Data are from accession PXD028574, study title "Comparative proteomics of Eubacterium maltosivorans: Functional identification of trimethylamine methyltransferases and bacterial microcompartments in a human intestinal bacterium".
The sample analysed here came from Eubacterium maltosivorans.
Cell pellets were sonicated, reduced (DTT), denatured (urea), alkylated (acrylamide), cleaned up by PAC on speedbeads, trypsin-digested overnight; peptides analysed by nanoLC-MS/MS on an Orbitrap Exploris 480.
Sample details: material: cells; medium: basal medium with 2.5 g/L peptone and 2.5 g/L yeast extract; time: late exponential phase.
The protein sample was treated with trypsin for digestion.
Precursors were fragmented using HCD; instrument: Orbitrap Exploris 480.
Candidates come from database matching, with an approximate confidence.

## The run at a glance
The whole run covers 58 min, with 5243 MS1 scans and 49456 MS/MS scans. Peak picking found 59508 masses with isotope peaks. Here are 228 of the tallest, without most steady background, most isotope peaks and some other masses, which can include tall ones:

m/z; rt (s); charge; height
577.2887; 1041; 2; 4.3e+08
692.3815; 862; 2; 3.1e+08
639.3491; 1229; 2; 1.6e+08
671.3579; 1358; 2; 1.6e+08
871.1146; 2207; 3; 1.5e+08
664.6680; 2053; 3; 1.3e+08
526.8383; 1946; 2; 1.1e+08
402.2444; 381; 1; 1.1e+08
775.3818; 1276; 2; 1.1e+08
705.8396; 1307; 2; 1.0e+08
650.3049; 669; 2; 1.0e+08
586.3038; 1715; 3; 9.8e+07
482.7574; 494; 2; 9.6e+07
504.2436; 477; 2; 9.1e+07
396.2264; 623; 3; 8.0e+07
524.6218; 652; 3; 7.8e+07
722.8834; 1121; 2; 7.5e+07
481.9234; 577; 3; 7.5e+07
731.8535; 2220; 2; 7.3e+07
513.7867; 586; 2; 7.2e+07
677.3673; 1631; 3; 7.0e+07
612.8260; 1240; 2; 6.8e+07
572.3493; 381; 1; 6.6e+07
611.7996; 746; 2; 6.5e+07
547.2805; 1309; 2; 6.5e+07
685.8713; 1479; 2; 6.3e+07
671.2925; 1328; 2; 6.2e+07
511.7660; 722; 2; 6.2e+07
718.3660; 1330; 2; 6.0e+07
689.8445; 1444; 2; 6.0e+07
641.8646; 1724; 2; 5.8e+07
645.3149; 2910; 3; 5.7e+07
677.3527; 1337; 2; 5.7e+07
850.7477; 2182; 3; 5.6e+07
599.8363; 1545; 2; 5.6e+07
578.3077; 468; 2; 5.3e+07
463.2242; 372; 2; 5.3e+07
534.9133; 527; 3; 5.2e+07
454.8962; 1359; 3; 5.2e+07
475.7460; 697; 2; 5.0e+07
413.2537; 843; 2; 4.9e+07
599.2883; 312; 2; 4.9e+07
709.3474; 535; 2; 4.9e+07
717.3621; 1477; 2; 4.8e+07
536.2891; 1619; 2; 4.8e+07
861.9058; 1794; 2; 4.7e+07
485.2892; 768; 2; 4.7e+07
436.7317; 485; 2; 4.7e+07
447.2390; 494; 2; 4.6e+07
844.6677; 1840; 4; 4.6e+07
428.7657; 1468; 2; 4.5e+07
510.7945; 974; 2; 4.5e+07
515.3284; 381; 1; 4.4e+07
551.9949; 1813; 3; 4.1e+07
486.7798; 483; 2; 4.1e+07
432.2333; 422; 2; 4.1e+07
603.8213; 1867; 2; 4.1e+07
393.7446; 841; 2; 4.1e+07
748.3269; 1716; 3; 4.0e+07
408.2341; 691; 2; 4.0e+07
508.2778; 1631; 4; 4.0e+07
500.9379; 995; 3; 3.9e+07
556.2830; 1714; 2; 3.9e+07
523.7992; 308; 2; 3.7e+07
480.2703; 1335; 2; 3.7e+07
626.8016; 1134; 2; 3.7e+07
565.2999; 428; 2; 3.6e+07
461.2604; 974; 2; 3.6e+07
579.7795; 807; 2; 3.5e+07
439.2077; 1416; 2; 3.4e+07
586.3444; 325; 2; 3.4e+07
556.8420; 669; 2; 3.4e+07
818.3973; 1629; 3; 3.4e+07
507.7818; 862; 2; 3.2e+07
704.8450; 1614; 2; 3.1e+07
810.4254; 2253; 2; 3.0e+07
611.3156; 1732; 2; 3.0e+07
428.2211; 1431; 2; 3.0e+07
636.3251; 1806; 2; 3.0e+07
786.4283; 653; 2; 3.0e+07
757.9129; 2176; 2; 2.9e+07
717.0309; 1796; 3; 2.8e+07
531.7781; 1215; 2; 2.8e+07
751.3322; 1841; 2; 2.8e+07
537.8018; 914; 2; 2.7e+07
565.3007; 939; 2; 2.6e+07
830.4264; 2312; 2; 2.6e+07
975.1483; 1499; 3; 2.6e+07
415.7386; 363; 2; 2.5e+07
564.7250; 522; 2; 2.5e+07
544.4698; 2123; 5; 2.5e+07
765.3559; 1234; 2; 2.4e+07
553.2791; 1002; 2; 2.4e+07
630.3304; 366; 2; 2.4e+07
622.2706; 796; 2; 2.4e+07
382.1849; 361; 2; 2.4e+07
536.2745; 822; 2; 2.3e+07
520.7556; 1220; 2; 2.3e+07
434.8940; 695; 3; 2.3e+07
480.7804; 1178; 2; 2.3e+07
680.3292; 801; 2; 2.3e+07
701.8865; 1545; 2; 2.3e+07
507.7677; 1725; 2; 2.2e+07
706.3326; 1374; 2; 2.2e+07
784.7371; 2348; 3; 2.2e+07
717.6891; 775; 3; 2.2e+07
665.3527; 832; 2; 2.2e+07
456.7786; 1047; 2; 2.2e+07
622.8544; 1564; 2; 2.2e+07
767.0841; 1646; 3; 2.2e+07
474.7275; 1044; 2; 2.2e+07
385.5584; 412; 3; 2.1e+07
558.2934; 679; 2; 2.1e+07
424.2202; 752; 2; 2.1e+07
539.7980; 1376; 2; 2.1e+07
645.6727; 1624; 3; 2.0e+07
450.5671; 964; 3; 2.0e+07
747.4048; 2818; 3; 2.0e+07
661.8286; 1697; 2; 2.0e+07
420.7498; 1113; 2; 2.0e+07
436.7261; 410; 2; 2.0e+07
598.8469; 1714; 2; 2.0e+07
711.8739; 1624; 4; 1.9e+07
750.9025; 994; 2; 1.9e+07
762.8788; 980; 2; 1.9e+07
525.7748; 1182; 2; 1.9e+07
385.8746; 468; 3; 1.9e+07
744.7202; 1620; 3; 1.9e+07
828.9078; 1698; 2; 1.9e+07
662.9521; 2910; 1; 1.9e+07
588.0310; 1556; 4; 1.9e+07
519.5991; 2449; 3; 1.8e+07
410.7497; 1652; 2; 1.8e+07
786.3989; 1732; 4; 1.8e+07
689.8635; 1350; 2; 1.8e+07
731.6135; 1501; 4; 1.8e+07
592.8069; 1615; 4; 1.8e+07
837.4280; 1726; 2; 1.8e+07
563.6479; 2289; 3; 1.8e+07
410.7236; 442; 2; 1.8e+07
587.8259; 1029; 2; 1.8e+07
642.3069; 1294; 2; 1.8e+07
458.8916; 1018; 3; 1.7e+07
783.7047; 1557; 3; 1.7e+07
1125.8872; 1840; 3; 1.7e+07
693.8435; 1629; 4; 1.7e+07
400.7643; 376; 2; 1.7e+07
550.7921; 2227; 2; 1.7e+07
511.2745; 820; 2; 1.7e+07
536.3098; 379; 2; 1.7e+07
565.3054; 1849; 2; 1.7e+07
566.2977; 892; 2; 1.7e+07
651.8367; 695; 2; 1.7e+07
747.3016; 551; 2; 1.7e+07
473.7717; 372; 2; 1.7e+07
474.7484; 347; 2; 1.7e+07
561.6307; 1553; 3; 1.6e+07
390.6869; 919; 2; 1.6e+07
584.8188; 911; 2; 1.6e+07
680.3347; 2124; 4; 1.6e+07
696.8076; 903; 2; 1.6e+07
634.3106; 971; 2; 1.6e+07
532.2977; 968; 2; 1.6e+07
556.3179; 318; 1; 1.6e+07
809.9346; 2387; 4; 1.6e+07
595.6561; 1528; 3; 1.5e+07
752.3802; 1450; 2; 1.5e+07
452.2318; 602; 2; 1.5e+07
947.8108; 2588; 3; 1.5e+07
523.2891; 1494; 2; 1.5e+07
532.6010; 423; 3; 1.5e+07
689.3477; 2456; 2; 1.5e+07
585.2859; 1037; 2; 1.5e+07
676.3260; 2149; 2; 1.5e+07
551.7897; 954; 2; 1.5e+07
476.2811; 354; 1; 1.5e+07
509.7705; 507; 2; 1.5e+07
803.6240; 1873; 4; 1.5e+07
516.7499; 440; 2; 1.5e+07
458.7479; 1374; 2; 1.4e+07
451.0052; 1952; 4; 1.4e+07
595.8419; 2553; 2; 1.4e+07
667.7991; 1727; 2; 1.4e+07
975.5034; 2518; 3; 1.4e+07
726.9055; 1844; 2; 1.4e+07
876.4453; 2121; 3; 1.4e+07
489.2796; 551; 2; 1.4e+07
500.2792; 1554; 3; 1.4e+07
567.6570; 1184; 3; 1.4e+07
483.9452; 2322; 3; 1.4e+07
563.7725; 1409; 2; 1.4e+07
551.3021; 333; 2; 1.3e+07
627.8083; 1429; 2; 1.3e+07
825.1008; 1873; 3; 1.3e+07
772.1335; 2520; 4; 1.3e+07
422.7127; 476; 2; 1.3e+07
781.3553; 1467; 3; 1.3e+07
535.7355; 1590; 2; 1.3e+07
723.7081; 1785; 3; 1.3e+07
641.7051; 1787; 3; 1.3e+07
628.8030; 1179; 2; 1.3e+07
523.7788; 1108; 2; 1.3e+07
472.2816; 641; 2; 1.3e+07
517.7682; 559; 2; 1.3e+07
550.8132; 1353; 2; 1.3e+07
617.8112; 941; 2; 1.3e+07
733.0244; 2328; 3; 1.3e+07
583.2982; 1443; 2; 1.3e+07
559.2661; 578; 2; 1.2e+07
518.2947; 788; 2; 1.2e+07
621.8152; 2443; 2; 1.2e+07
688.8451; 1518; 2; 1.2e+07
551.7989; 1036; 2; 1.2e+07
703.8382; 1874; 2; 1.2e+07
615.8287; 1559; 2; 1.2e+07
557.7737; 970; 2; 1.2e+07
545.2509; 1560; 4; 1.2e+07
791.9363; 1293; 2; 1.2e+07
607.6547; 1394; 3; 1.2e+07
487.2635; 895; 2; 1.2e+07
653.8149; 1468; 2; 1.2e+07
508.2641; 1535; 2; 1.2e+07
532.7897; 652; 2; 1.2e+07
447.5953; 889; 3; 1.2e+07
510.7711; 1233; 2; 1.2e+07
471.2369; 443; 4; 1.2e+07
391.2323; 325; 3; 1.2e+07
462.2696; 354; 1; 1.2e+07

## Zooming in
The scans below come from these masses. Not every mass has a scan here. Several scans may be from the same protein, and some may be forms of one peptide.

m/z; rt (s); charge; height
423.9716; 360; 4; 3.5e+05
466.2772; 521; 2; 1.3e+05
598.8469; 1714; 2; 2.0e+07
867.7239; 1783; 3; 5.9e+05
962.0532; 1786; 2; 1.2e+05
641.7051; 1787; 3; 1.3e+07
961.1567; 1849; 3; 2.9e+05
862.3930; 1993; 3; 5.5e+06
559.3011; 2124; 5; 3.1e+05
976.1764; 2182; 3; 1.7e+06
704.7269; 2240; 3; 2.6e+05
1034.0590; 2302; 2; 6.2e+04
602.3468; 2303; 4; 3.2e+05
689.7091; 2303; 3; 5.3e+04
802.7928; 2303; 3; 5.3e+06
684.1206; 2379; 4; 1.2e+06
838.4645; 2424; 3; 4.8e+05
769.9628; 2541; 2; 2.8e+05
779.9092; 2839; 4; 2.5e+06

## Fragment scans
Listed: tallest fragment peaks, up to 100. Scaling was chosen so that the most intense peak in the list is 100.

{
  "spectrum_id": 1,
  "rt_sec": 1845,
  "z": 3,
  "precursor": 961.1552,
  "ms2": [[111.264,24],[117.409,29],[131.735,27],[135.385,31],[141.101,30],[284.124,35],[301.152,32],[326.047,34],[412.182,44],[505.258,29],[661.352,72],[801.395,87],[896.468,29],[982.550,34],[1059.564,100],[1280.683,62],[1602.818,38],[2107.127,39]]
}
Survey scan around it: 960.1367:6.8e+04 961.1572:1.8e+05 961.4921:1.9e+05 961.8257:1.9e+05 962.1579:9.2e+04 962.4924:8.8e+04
Candidates:
  ADAPATNVKIDAIPADQMGLDIGVETQK	60%
From: Phosphoglycerate kinase (pgk, A0A4V1GMC8), if the peptide is right
Peak identities: 505.26 is y4; 661.35 is y6; 1059.56 is y10; 801.40 is y15++; 1280.68 is b13; 284.12 is int(DAP); 412.18 is int(PADQ)

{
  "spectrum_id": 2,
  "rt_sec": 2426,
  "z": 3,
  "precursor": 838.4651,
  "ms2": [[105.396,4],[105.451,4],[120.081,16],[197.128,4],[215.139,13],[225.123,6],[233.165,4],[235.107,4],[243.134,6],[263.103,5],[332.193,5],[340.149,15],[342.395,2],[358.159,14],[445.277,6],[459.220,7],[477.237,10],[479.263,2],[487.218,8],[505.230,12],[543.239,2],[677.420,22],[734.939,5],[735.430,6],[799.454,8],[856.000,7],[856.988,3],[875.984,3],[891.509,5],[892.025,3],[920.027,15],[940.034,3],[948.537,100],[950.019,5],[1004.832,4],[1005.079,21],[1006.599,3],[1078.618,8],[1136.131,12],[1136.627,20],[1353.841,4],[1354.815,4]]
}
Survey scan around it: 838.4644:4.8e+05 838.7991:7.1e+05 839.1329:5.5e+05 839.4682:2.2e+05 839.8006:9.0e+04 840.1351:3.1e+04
Candidates:
  ELDFIGGALEDPKRPFVAILGGAK	99%
From: Phosphoglycerate kinase (pgk, A0A4V1GMC8)
Peak identities: 332.19 is y4; 445.28 is y5; 1353.84 is y13; 677.42 is y13++; 734.94 is y14++; 799.45 is y15++; 856.00 is y16++; 891.51 is y17++; 920.03 is y18++; 948.54 is y19++; 1005.08 is y20++; 1078.62 is y21++; 1136.13 is y22++; 243.13 is b2; 358.16 is b3; 505.23 is b4; 940.03 is y19-NH3++; 225.12 is b2-H2O; 340.15 is b3-H2O; 487.22 is b4-H2O; 215.14 is a2; 477.24 is a4; 235.11 is int(DF-CO); 263.10 is int(DF); 120.08 is imm. F; 1136.63 is y22++ isotope

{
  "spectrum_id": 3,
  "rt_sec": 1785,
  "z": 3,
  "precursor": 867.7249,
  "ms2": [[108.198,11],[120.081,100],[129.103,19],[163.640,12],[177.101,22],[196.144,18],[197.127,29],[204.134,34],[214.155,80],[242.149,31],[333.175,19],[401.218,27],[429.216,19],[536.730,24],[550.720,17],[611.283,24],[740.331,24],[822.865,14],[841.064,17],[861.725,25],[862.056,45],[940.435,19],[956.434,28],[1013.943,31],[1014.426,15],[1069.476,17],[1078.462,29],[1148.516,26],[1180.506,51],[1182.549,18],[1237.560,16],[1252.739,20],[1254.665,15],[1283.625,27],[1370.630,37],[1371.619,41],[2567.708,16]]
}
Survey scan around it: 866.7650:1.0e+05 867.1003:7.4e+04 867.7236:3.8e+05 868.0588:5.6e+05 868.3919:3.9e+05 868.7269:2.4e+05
Candidates:
  QLGFEDGM(+15.99)SHISTGGGASLEFMEGK	99%
From: Phosphoglycerate kinase (pgk, A0A4V1GMC8)
Peak identities: 204.13 is y2; 333.18 is y3; 611.28 is y5; 740.33 is y6; 940.44 is y8; 1182.55 is y12; 1370.63 is y14; 956.43 is y19++; 1013.94 is y20++; 1078.46 is y21++; 1180.51 is y23++; 242.15 is b2; 1069.48 is b21++; 129.10 is y1-H2O; 1148.52 is y23-CH4SO++; 429.22 is b4-NH3; 550.72 is b10-H2O++; 214.16 is a2; 861.73 is prec-H2O+++; 862.06 is prec-NH3+++; 120.08 is imm. F

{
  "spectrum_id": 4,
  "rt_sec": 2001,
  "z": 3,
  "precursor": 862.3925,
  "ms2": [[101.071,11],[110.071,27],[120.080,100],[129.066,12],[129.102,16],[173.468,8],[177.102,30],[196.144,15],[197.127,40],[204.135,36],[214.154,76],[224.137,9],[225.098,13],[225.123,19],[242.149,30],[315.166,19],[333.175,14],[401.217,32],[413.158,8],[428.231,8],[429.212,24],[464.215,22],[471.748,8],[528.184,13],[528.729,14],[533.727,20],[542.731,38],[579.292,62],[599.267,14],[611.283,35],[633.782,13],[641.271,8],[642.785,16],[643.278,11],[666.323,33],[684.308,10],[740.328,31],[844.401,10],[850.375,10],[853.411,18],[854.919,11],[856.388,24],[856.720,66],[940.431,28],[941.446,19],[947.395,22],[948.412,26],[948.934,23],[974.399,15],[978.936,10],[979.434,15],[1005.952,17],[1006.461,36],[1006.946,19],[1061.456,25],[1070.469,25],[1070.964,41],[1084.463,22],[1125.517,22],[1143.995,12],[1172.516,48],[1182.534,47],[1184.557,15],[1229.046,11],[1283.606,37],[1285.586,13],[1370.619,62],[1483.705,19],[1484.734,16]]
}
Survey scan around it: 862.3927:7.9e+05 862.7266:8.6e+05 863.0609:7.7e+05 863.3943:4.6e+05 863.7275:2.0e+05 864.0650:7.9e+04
Against scan 3, the neutral mass is about 16.00 Da lighter. Recurring here: that scan's b2, y2, y3, y5, y6, y8, y12 and y14. Shifted by that mass, divided by the ion's charge: that scan's y20++ to 1005.95, y21++ to 1070.47, y23++ to 1172.52.
Candidates:
  QLGFEDGMSHISTGGGASLEFMEGK	99%
From: Phosphoglycerate kinase (pgk, A0A4V1GMC8)
Peak identities: 204.14 is y2; 333.18 is y3; 464.22 is y4; 611.28 is y5; 740.33 is y6; 853.41 is y7; 940.43 is y8; 1125.52 is y11; 1182.53 is y12; 1283.61 is y13; 1370.62 is y14; 1483.71 is y15; 1005.95 is y20++; 1070.47 is y21++; 1144.00 is y22++; 1172.52 is y23++; 1229.05 is y24++; 242.15 is b2; 129.10 is y1-H2O; 315.17 is y3-H2O; 633.78 is y13-NH3++; 1061.46 is y21-H2O++; 224.14 is b2-H2O; 225.12 is b2-NH3; 428.23 is b4-H2O; 429.21 is b4-NH3; 947.40 is b9-H2O; 1084.46 is b10-H2O; 542.73 is b10-H2O++; 599.27 is b11-H2O++; 642.79 is b12-H2O++; 643.28 is b12-NH3++; 978.94 is b20-H2O++; 979.43 is b20-NH3++; 101.07 is a1; 214.15 is a2; 856.39 is prec-H2O+++; 856.72 is prec-NH3+++; 129.07 is int(GA); 225.10 is int(SH); 413.16 is int(GMSH); 110.07 is imm. H; 120.08 is imm. F; 1006.46 is y20++ isotope; 1070.96 is y21++ isotope

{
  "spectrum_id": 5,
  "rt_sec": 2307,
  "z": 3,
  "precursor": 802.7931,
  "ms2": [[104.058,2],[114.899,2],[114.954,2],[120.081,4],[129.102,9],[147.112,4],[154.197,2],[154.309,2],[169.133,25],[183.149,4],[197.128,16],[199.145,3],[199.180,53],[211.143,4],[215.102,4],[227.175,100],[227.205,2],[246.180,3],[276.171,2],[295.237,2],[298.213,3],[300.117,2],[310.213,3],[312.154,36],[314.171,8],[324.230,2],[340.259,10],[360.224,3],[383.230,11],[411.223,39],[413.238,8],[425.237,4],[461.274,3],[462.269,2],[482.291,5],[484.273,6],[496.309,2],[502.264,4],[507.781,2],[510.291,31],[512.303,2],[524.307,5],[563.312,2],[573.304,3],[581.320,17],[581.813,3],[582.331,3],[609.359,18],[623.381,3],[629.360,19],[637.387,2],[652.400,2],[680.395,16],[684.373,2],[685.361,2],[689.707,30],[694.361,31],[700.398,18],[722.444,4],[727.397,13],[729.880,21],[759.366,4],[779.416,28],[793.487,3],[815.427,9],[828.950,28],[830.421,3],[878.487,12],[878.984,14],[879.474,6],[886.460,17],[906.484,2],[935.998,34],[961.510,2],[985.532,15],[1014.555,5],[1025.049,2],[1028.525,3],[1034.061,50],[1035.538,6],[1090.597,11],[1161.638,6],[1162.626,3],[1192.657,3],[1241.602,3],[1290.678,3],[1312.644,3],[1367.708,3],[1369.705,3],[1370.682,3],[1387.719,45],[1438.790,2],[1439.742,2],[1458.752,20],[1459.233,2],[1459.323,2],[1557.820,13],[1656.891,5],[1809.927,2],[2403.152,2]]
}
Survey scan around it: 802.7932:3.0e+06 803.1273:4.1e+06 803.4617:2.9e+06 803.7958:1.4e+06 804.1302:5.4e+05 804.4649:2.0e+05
Candidates:
  LLLPVDVVVAPEFKADAPATNVK	99%
From: Phosphoglycerate kinase (pgk, A0A4V1GMC8)
Peak identities: 147.11 is y1; 246.18 is y2; 360.22 is y3; 461.27 is y4; 629.36 is y6; 700.40 is y7; 815.43 is y8; 886.46 is y9; 1014.56 is y10; 507.78 is y10++; 581.32 is y11++; 1290.68 is y12; 1387.72 is y13; 694.36 is y13++; 1458.75 is y14; 729.88 is y14++; 1557.82 is y15; 779.42 is y15++; 1656.89 is y16; 828.95 is y16++; 878.49 is y17++; 936.00 is y18++; 985.53 is y19++; 1034.06 is y20++; 689.71 is y20+++; 1090.60 is y21++; 727.40 is y21+++; 227.18 is b2; 340.26 is b3; 129.10 is y1-H2O; 1369.71 is y13-H2O; 1370.68 is y13-NH3; 685.36 is y13-H2O++; 1025.05 is y20-H2O++; 199.18 is a2; 169.13 is int(PV-CO); 183.15 is int(LP-CO); 197.13 is int(PV); 199.15 is int(VV); 211.14 is int(LP); 215.10 is int(VD); 276.17 is int(FK); 298.21 is int(VVV); 310.21 is int(LPV); 312.15 is int(PVD); 314.17 is int(VDV); 324.23 is int(LLP); 411.22 is int(PVDV); 413.24 is int(VDVV); 425.24 is int(LPVD); 502.26 is int(PEFK); 510.29 is int(PVDVV); 573.30 is int(PEFKA); 609.36 is int(PVDVVV); 120.08 is imm. F; 878.98 is y17++ isotope

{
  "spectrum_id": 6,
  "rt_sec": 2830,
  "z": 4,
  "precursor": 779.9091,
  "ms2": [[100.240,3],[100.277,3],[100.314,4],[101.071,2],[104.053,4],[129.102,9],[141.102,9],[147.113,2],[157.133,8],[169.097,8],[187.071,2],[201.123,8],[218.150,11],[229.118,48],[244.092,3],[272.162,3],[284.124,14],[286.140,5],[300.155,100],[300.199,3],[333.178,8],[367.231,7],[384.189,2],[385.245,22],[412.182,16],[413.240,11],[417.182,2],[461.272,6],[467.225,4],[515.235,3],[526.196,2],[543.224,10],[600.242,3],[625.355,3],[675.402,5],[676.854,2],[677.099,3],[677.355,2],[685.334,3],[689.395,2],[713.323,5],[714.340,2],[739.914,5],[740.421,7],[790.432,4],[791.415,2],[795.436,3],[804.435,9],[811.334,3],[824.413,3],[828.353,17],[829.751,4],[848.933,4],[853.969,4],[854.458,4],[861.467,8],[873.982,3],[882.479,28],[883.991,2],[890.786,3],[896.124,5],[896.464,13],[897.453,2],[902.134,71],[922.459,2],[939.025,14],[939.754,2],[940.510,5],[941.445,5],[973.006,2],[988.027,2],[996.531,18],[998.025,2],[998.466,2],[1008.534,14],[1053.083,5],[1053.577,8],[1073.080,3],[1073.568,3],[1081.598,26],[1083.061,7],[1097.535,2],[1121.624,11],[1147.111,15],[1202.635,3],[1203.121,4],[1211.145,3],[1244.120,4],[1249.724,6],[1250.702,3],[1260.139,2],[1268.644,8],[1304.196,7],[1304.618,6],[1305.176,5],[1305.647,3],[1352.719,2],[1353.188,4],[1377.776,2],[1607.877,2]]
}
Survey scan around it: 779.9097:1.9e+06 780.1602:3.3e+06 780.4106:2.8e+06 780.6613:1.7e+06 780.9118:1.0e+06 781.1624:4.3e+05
Candidates:
  IDAIPADQMGLDIGVETQKLFADTIKDAK	99%
From: Phosphoglycerate kinase (pgk, A0A4V1GMC8)
Peak identities: 147.11 is y1; 218.15 is y2; 333.18 is y3; 461.27 is y4; 675.40 is y6; 790.43 is y7; 861.47 is y8; 1008.53 is y9; 1121.62 is y10; 1249.72 is y11; 625.36 is y11++; 1377.78 is y12; 689.40 is y12++; 739.91 is y13++; 1607.88 is y14; 804.44 is y14++; 853.97 is y15++; 882.48 is y16++; 939.03 is y17++; 996.53 is y18++; 1053.08 is y19++; 1081.60 is y20++; 1147.11 is y21++; 1211.15 is y22++; 1268.64 is y23++; 1352.72 is y25++; 902.13 is y25+++; 229.12 is b2; 300.16 is b3; 413.24 is b4; 824.41 is b8; 129.10 is y1-H2O; 795.44 is y14-H2O++; 873.98 is y16-NH3++; 988.03 is y18-NH3++; 1073.08 is y20-NH3++; 1202.64 is y22-NH3++; 1260.14 is y23-NH3++; 201.12 is a2; 272.16 is a3; 385.25 is a4; 141.10 is int(PA-CO); 169.10 is int(PA); 187.07 is int(DA); 244.09 is int(DQ); 284.12 is int(PAD); 286.14 is int(GLD); 412.18 is int(PADQ); 417.18 is int(MGLD); 543.22 is int(PADQM); 600.24 is int(PADQMG); 101.07 is imm. Q; 104.05 is imm. M; 740.42 is y13++ isotope; 1053.58 is y19++ isotope

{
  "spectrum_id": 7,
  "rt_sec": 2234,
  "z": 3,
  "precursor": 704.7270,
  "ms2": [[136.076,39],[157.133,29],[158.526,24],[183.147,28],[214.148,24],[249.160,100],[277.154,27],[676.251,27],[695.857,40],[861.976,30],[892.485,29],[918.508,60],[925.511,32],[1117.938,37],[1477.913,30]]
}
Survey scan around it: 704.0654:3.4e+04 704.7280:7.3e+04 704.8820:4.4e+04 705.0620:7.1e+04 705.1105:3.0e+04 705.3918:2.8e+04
Candidates:
  YILDQGASLILMSHLGRPK	60%
From: Phosphoglycerate kinase (pgk, A0A4V1GMC8), if the peptide is right
Peak identities: 925.51 is y8; 861.98 is y16++; 918.51 is y17++; 277.15 is b2; 249.16 is a2; 136.08 is imm. Y

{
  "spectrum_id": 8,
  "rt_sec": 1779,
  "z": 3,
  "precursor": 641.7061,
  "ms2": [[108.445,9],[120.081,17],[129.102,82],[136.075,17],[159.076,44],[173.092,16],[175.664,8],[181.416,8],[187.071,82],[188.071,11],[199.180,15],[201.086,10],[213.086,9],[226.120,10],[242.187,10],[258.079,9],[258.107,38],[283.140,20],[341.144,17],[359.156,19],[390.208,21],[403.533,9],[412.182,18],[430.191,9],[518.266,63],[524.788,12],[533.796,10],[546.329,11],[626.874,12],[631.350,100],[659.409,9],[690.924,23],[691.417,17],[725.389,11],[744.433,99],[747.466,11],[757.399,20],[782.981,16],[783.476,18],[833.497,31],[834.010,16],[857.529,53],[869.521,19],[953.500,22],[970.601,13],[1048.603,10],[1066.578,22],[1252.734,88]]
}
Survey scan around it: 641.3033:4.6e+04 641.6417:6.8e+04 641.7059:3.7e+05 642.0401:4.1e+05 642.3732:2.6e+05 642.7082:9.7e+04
Candidates:
  DAATALKPGQILLLQNTR	99%
From: Phosphoglycerate kinase (pgk, A0A4V1GMC8)
Peak identities: 390.21 is y3; 518.27 is y4; 631.35 is y5; 744.43 is y6; 857.53 is y7; 970.60 is y8; 1252.73 is y11; 626.87 is y11++; 690.92 is y12++; 747.47 is y13++; 782.98 is y14++; 833.50 is y15++; 187.07 is b2; 258.11 is b3; 359.16 is b4; 430.19 is b5; 953.50 is b10; 1066.58 is b11; 533.80 is b11++; 341.14 is b4-H2O; 412.18 is b5-H2O; 524.79 is b11-H2O++; 159.08 is a2; 173.09 is int(AT); 242.19 is int(LK); 283.14 is int(PGQ); 783.48 is y14++ isotope

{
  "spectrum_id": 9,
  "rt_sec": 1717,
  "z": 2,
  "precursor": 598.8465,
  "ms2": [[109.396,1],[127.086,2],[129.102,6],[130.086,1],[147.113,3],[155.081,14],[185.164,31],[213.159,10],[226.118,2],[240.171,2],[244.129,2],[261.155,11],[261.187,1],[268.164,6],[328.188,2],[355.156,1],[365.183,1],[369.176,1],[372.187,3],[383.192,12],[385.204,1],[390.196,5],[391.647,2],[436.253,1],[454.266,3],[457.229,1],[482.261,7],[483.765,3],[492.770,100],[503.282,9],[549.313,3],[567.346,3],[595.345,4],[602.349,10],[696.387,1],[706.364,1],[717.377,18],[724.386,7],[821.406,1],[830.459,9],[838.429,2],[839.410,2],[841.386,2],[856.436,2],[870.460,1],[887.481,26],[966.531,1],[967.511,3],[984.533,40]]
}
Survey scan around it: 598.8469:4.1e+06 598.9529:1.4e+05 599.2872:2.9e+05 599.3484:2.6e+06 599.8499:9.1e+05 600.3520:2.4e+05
Candidates:
  VLPGIDVLENK	99%
From: Phosphoglycerate kinase (pgk, A0A4V1GMC8)
Peak identities: 147.11 is y1; 261.16 is y2; 390.20 is y3; 503.28 is y4; 602.35 is y5; 717.38 is y6; 830.46 is y7; 887.48 is y8; 984.53 is y9; 492.77 is y9++; 549.31 is y10++; 213.16 is b2; 595.35 is b6; 129.10 is y1-H2O; 130.09 is y1-NH3; 244.13 is y2-NH3; 372.19 is y3-H2O; 870.46 is y8-NH3; 966.53 is y9-H2O; 967.51 is y9-NH3; 483.77 is y9-H2O++; 185.16 is a2; 567.35 is a6; 127.09 is int(PG-CO); 155.08 is int(PG); 268.16 is int(LPG); 328.19 is int(IDV); 383.19 is int(PGID); 457.23 is int(DVLE); 482.26 is int(PGIDV)

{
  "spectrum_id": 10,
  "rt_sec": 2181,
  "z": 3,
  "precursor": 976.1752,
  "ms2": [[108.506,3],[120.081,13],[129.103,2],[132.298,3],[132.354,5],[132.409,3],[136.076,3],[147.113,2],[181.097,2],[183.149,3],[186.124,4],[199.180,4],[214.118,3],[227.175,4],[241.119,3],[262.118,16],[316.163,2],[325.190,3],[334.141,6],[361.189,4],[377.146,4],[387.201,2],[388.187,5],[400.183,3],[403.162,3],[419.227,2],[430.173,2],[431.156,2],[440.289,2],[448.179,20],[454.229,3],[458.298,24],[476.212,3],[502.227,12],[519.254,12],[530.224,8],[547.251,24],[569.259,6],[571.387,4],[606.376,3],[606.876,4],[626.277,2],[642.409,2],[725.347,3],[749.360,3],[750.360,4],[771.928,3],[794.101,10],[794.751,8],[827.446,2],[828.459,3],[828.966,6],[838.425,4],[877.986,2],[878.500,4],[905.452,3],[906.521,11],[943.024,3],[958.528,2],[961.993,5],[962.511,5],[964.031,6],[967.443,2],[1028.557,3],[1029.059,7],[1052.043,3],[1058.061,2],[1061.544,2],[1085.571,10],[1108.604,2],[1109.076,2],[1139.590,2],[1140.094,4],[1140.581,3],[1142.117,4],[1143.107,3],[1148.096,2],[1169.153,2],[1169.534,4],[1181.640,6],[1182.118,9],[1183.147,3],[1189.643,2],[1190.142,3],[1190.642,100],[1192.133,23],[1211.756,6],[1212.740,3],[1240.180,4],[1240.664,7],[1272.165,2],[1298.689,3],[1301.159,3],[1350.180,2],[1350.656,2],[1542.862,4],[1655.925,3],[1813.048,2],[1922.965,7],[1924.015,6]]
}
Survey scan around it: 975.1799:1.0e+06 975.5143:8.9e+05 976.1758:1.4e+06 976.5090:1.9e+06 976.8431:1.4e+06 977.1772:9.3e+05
Candidates:
  ADFNVPLNEDGVITDDTRIQAALPTIK	99%
From: Phosphoglycerate kinase (pgk, A0A4V1GMC8)
Peak identities: 147.11 is y1; 458.30 is y4; 571.39 is y5; 642.41 is y6; 1211.76 is y11; 606.38 is y11++; 1542.86 is y14; 771.93 is y14++; 1655.93 is y15; 828.46 is y15++; 906.52 is y17++; 964.03 is y18++; 1028.56 is y19++; 1085.57 is y20++; 1142.12 is y21++; 1190.64 is y22++; 1240.18 is y23++; 334.14 is b3; 448.18 is b4; 547.25 is b5; 129.10 is y1-H2O; 440.29 is y4-H2O; 1181.64 is y22-H2O++; 1182.12 is y22-NH3++; 430.17 is b4-H2O; 431.16 is b4-NH3; 530.22 is b5-NH3; 519.25 is a5; 186.12 is int(NV-CO); 214.12 is int(NV); 262.12 is int(FN); 325.19 is int(PLN); 361.19 is int(FNV); 377.15 is int(DFN); 454.23 is int(PLNE); 476.21 is int(DFNV); 569.26 is int(PLNED); 626.28 is int(PLNEDG); 120.08 is imm. F; 606.88 is y11++ isotope; 828.97 is y15++ isotope; 1029.06 is y19++ isotope

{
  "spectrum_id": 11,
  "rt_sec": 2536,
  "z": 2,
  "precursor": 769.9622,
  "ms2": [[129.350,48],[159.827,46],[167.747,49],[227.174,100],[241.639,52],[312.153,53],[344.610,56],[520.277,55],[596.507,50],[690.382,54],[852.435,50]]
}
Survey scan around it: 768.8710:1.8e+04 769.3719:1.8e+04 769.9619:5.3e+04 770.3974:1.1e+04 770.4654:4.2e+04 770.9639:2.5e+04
Against scan 5, the neutral mass is about 867.45 Da lighter. Shared peaks include scan 5's b2. Shifted by that mass: scan 5's y13 to 520.28 (y4 here), y15 to 690.38 (y6 here).
Candidates:
  LLLPVDVVVAPEFK	60%
From: Phosphoglycerate kinase (pgk, A0A4V1GMC8), if the peptide is right
Peak identities: 520.28 is y4; 690.38 is y6; 227.17 is b2; 312.15 is int(PVD)

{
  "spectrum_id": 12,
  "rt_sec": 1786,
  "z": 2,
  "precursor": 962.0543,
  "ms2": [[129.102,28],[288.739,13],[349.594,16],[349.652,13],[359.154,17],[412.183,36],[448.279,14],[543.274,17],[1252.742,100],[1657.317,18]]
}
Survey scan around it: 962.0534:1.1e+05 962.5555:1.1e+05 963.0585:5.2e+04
Candidates:
  DAATALKPGQILLLQNTR	60%
From: Phosphoglycerate kinase (pgk, A0A4V1GMC8), if the peptide is right
Peak identities: 1252.74 is y11; 359.15 is b4; 543.27 is b6; 412.18 is b5-H2O

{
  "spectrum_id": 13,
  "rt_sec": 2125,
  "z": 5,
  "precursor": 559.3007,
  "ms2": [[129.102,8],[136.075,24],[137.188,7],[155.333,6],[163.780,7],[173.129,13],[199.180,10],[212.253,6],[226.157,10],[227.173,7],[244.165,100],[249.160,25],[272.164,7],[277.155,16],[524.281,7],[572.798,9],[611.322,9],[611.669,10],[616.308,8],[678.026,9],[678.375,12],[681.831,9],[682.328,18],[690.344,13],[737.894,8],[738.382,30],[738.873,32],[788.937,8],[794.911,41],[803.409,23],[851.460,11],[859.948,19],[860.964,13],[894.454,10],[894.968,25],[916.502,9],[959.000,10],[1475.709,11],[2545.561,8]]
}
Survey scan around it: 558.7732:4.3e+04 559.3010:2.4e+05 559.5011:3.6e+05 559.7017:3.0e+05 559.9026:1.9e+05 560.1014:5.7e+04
Candidates:
  YILDQGASLILMSHLGRPKNEPDPK	90%
From: Phosphoglycerate kinase (pgk, A0A4V1GMC8)
Peak identities: 244.17 is y2; 737.89 is y13++; 803.41 is y14++; 859.95 is y15++; 916.50 is y16++; 611.32 is y16+++; 678.03 is y18+++; 277.16 is b2; 690.34 is b6; 129.10 is y1-H2O; 794.91 is y14-NH3++; 616.31 is b5-NH3; 249.16 is a2; 199.18 is int(IL-CO); 227.17 is int(IL); 136.08 is imm. Y

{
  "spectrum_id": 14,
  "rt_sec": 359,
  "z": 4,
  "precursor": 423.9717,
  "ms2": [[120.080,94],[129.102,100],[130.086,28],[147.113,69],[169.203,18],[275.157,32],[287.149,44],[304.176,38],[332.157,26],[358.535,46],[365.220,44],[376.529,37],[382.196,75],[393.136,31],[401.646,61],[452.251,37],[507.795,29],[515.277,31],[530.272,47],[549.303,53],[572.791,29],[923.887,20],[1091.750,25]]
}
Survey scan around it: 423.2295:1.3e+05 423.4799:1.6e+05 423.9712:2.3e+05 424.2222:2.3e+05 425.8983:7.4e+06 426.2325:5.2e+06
Candidates:
  FRPEEKKNDPSFAK	99%
From: Phosphoglycerate kinase (pgk, A0A4V1GMC8)
Peak identities: 147.11 is y1; 365.22 is y3; 452.25 is y4; 549.30 is y5; 275.16 is y5++; 304.18 is b2; 530.27 is b4; 515.28 is b8++; 572.79 is b9++; 382.20 is b9+++; 129.10 is y1-H2O; 130.09 is y1-NH3; 287.15 is b2-NH3; 120.08 is imm. F

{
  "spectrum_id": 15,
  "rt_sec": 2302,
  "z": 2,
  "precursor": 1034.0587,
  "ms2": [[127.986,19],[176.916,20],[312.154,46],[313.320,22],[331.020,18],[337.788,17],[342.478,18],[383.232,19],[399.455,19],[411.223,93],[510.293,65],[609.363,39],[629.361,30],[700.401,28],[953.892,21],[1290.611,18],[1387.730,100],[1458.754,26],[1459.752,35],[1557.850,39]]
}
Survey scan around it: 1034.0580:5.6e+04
Relative to scan 5, this peptide measures about 339.25 Da lighter. The two peak together, so the shorter may have broken off the longer in the ion source. The peaks in common include scan 5's y6, y7, y13, y14 and y15.
Candidates:
  PVDVVVAPEFKADAPATNVK	90%
From: Phosphoglycerate kinase (pgk, A0A4V1GMC8)
Peak identities: 629.36 is y6; 700.40 is y7; 1387.73 is y13; 1458.75 is y14; 1557.85 is y15; 312.15 is b3; 411.22 is b4; 510.29 is b5; 609.36 is b6; 383.23 is a4; 1459.75 is y14 isotope

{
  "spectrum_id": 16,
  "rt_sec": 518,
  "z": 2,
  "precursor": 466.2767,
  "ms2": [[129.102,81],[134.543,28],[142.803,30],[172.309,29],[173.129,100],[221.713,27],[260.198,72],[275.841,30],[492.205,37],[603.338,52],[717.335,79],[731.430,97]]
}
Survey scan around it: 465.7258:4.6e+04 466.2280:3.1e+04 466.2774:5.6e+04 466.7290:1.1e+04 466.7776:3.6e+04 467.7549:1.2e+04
Candidates:
  TVKDIDLK	90%
From: Phosphoglycerate kinase (pgk, A0A4V1GMC8)
Peak identities: 260.20 is y2; 603.34 is y5; 731.43 is y6; 129.10 is y1-H2O; 173.13 is a2

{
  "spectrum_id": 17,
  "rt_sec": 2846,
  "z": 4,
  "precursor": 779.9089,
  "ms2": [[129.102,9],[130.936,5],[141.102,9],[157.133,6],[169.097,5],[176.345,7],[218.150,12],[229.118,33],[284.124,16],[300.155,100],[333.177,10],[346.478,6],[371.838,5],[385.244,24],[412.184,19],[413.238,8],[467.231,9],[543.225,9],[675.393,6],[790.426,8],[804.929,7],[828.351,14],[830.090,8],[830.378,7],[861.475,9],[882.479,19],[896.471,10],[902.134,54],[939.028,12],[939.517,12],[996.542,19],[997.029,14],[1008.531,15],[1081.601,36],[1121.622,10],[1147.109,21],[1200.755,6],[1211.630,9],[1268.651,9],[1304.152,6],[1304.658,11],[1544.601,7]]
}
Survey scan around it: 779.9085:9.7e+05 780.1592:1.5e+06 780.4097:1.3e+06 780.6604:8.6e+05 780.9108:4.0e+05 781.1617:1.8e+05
Same precursor as scan 6 and at about the same time. Shared peaks include that scan's y10, y16++, y17++, y18++, y20++, y21++, y23++ and y25+++.
Candidates:
  IDAIPADQMGLDIGVETQKLFADTIKDAK	99%
From: Phosphoglycerate kinase (pgk, A0A4V1GMC8)
Peak identities: 218.15 is y2; 333.18 is y3; 675.39 is y6; 790.43 is y7; 861.48 is y8; 1008.53 is y9; 1121.62 is y10; 882.48 is y16++; 939.03 is y17++; 996.54 is y18++; 1081.60 is y20++; 1147.11 is y21++; 1268.65 is y23++; 1304.15 is y24++; 902.13 is y25+++; 229.12 is b2; 300.16 is b3; 413.24 is b4; 129.10 is y1-H2O; 385.24 is a4; 141.10 is int(PA-CO); 169.10 is int(PA); 284.12 is int(PAD); 412.18 is int(PADQ); 543.23 is int(PADQM); 1304.66 is y24++ isotope

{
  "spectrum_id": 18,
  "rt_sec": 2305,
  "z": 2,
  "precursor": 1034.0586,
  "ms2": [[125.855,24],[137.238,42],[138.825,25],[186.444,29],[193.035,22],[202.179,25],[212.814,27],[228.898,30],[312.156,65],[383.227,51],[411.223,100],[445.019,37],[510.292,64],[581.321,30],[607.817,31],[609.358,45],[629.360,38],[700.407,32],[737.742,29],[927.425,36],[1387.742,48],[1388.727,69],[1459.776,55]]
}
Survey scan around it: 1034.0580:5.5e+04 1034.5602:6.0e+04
The same precursor as scan 15 and at about the same time. Shared peaks include that scan's b3, b4, b5, b6, y6, y7 and y13.
Candidates:
  PVDVVVAPEFKADAPATNVK	90%
From: Phosphoglycerate kinase (pgk, A0A4V1GMC8)
Peak identities: 629.36 is y6; 700.41 is y7; 581.32 is y11++; 1387.74 is y13; 312.16 is b3; 411.22 is b4; 510.29 is b5; 609.36 is b6; 383.23 is a4

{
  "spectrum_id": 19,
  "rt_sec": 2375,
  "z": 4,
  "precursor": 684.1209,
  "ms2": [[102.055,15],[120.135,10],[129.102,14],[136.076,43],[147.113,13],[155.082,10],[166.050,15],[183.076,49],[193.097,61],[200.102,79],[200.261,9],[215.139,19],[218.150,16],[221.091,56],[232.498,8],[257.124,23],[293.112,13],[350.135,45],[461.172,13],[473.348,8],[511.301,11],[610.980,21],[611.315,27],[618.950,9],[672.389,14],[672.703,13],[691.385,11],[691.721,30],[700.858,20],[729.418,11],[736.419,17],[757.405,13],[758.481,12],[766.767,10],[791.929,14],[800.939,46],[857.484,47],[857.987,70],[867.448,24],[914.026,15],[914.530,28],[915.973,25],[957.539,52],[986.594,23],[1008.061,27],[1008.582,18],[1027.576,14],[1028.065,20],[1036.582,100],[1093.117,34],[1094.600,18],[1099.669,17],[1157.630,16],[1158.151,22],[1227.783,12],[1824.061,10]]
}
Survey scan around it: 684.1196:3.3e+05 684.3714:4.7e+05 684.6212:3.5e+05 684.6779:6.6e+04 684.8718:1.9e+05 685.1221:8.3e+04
Candidates:
  AQGYEIGTSLLEEDKIDLAKDLLAK	99%
From: Phosphoglycerate kinase (pgk, A0A4V1GMC8)
Peak identities: 147.11 is y1; 218.15 is y2; 758.48 is y7; 986.59 is y9; 1099.67 is y10; 1227.78 is y11; 736.42 is y13++; 800.94 is y14++; 857.48 is y15++; 914.03 is y16++; 957.54 is y17++; 1008.06 is y18++; 672.39 is y18+++; 1036.58 is y19++; 691.39 is y19+++; 1093.12 is y20++; 1157.63 is y21++; 200.10 is b2; 257.12 is b3; 129.10 is y1-H2O; 791.93 is y14-H2O++; 1027.58 is y19-H2O++; 1028.07 is y19-NH3++; 183.08 is b2-NH3; 193.10 is int(GY-CO); 221.09 is int(GY); 293.11 is int(YE); 350.14 is int(GYE); 102.06 is imm. E; 136.08 is imm. Y; 857.99 is y15++ isotope; 914.53 is y16++ isotope

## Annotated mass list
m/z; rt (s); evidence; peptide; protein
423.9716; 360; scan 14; FRPEEKKNDPSFAK; pgk
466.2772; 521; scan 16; TVKDIDLK; pgk
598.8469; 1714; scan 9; VLPGIDVLENK; pgk
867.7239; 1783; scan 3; QLGFEDGM(+15.99)SHISTGGGASLEFMEGK; pgk
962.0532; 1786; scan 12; DAATALKPGQILLLQNTR (uncertain); pgk, if the peptide is right
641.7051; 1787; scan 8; DAATALKPGQILLLQNTR; pgk
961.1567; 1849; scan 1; ADAPATNVKIDAIPADQMGLDIGVETQK (uncertain); pgk, if the peptide is right
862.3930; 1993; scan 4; QLGFEDGMSHISTGGGASLEFMEGK; pgk
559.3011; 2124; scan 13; YILDQGASLILMSHLGRPKNEPDPK; pgk
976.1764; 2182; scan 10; ADFNVPLNEDGVITDDTRIQAALPTIK; pgk
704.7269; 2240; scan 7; YILDQGASLILMSHLGRPK (uncertain); pgk, if the peptide is right
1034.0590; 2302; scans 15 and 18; PVDVVVAPEFKADAPATNVK; pgk
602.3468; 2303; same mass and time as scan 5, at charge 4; LLLPVDVVVAPEFKADAPATNVK; pgk
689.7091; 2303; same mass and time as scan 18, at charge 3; PVDVVVAPEFKADAPATNVK; pgk
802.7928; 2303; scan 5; LLLPVDVVVAPEFKADAPATNVK; pgk
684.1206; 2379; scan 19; AQGYEIGTSLLEEDKIDLAKDLLAK; pgk
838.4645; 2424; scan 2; ELDFIGGALEDPKRPFVAILGGAK; pgk
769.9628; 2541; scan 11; LLLPVDVVVAPEFK (uncertain); pgk, if the peptide is right
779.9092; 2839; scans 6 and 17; IDAIPADQMGLDIGVETQKLFADTIKDAK; pgk

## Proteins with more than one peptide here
- Scans 2, 3, 4, 5, 6, 8, 9, 10, 13, 14, 15, 16, 17, 18 and 19: 12 peptides of Phosphoglycerate kinase (pgk, A0A4V1GMC8). These scans cover residues 4-11, 19-70, 103-134, 176-199, 230-254, 262-313 and 360-395 of its 395 residues. Scans 1, 7, 11 and 12 may belong here too.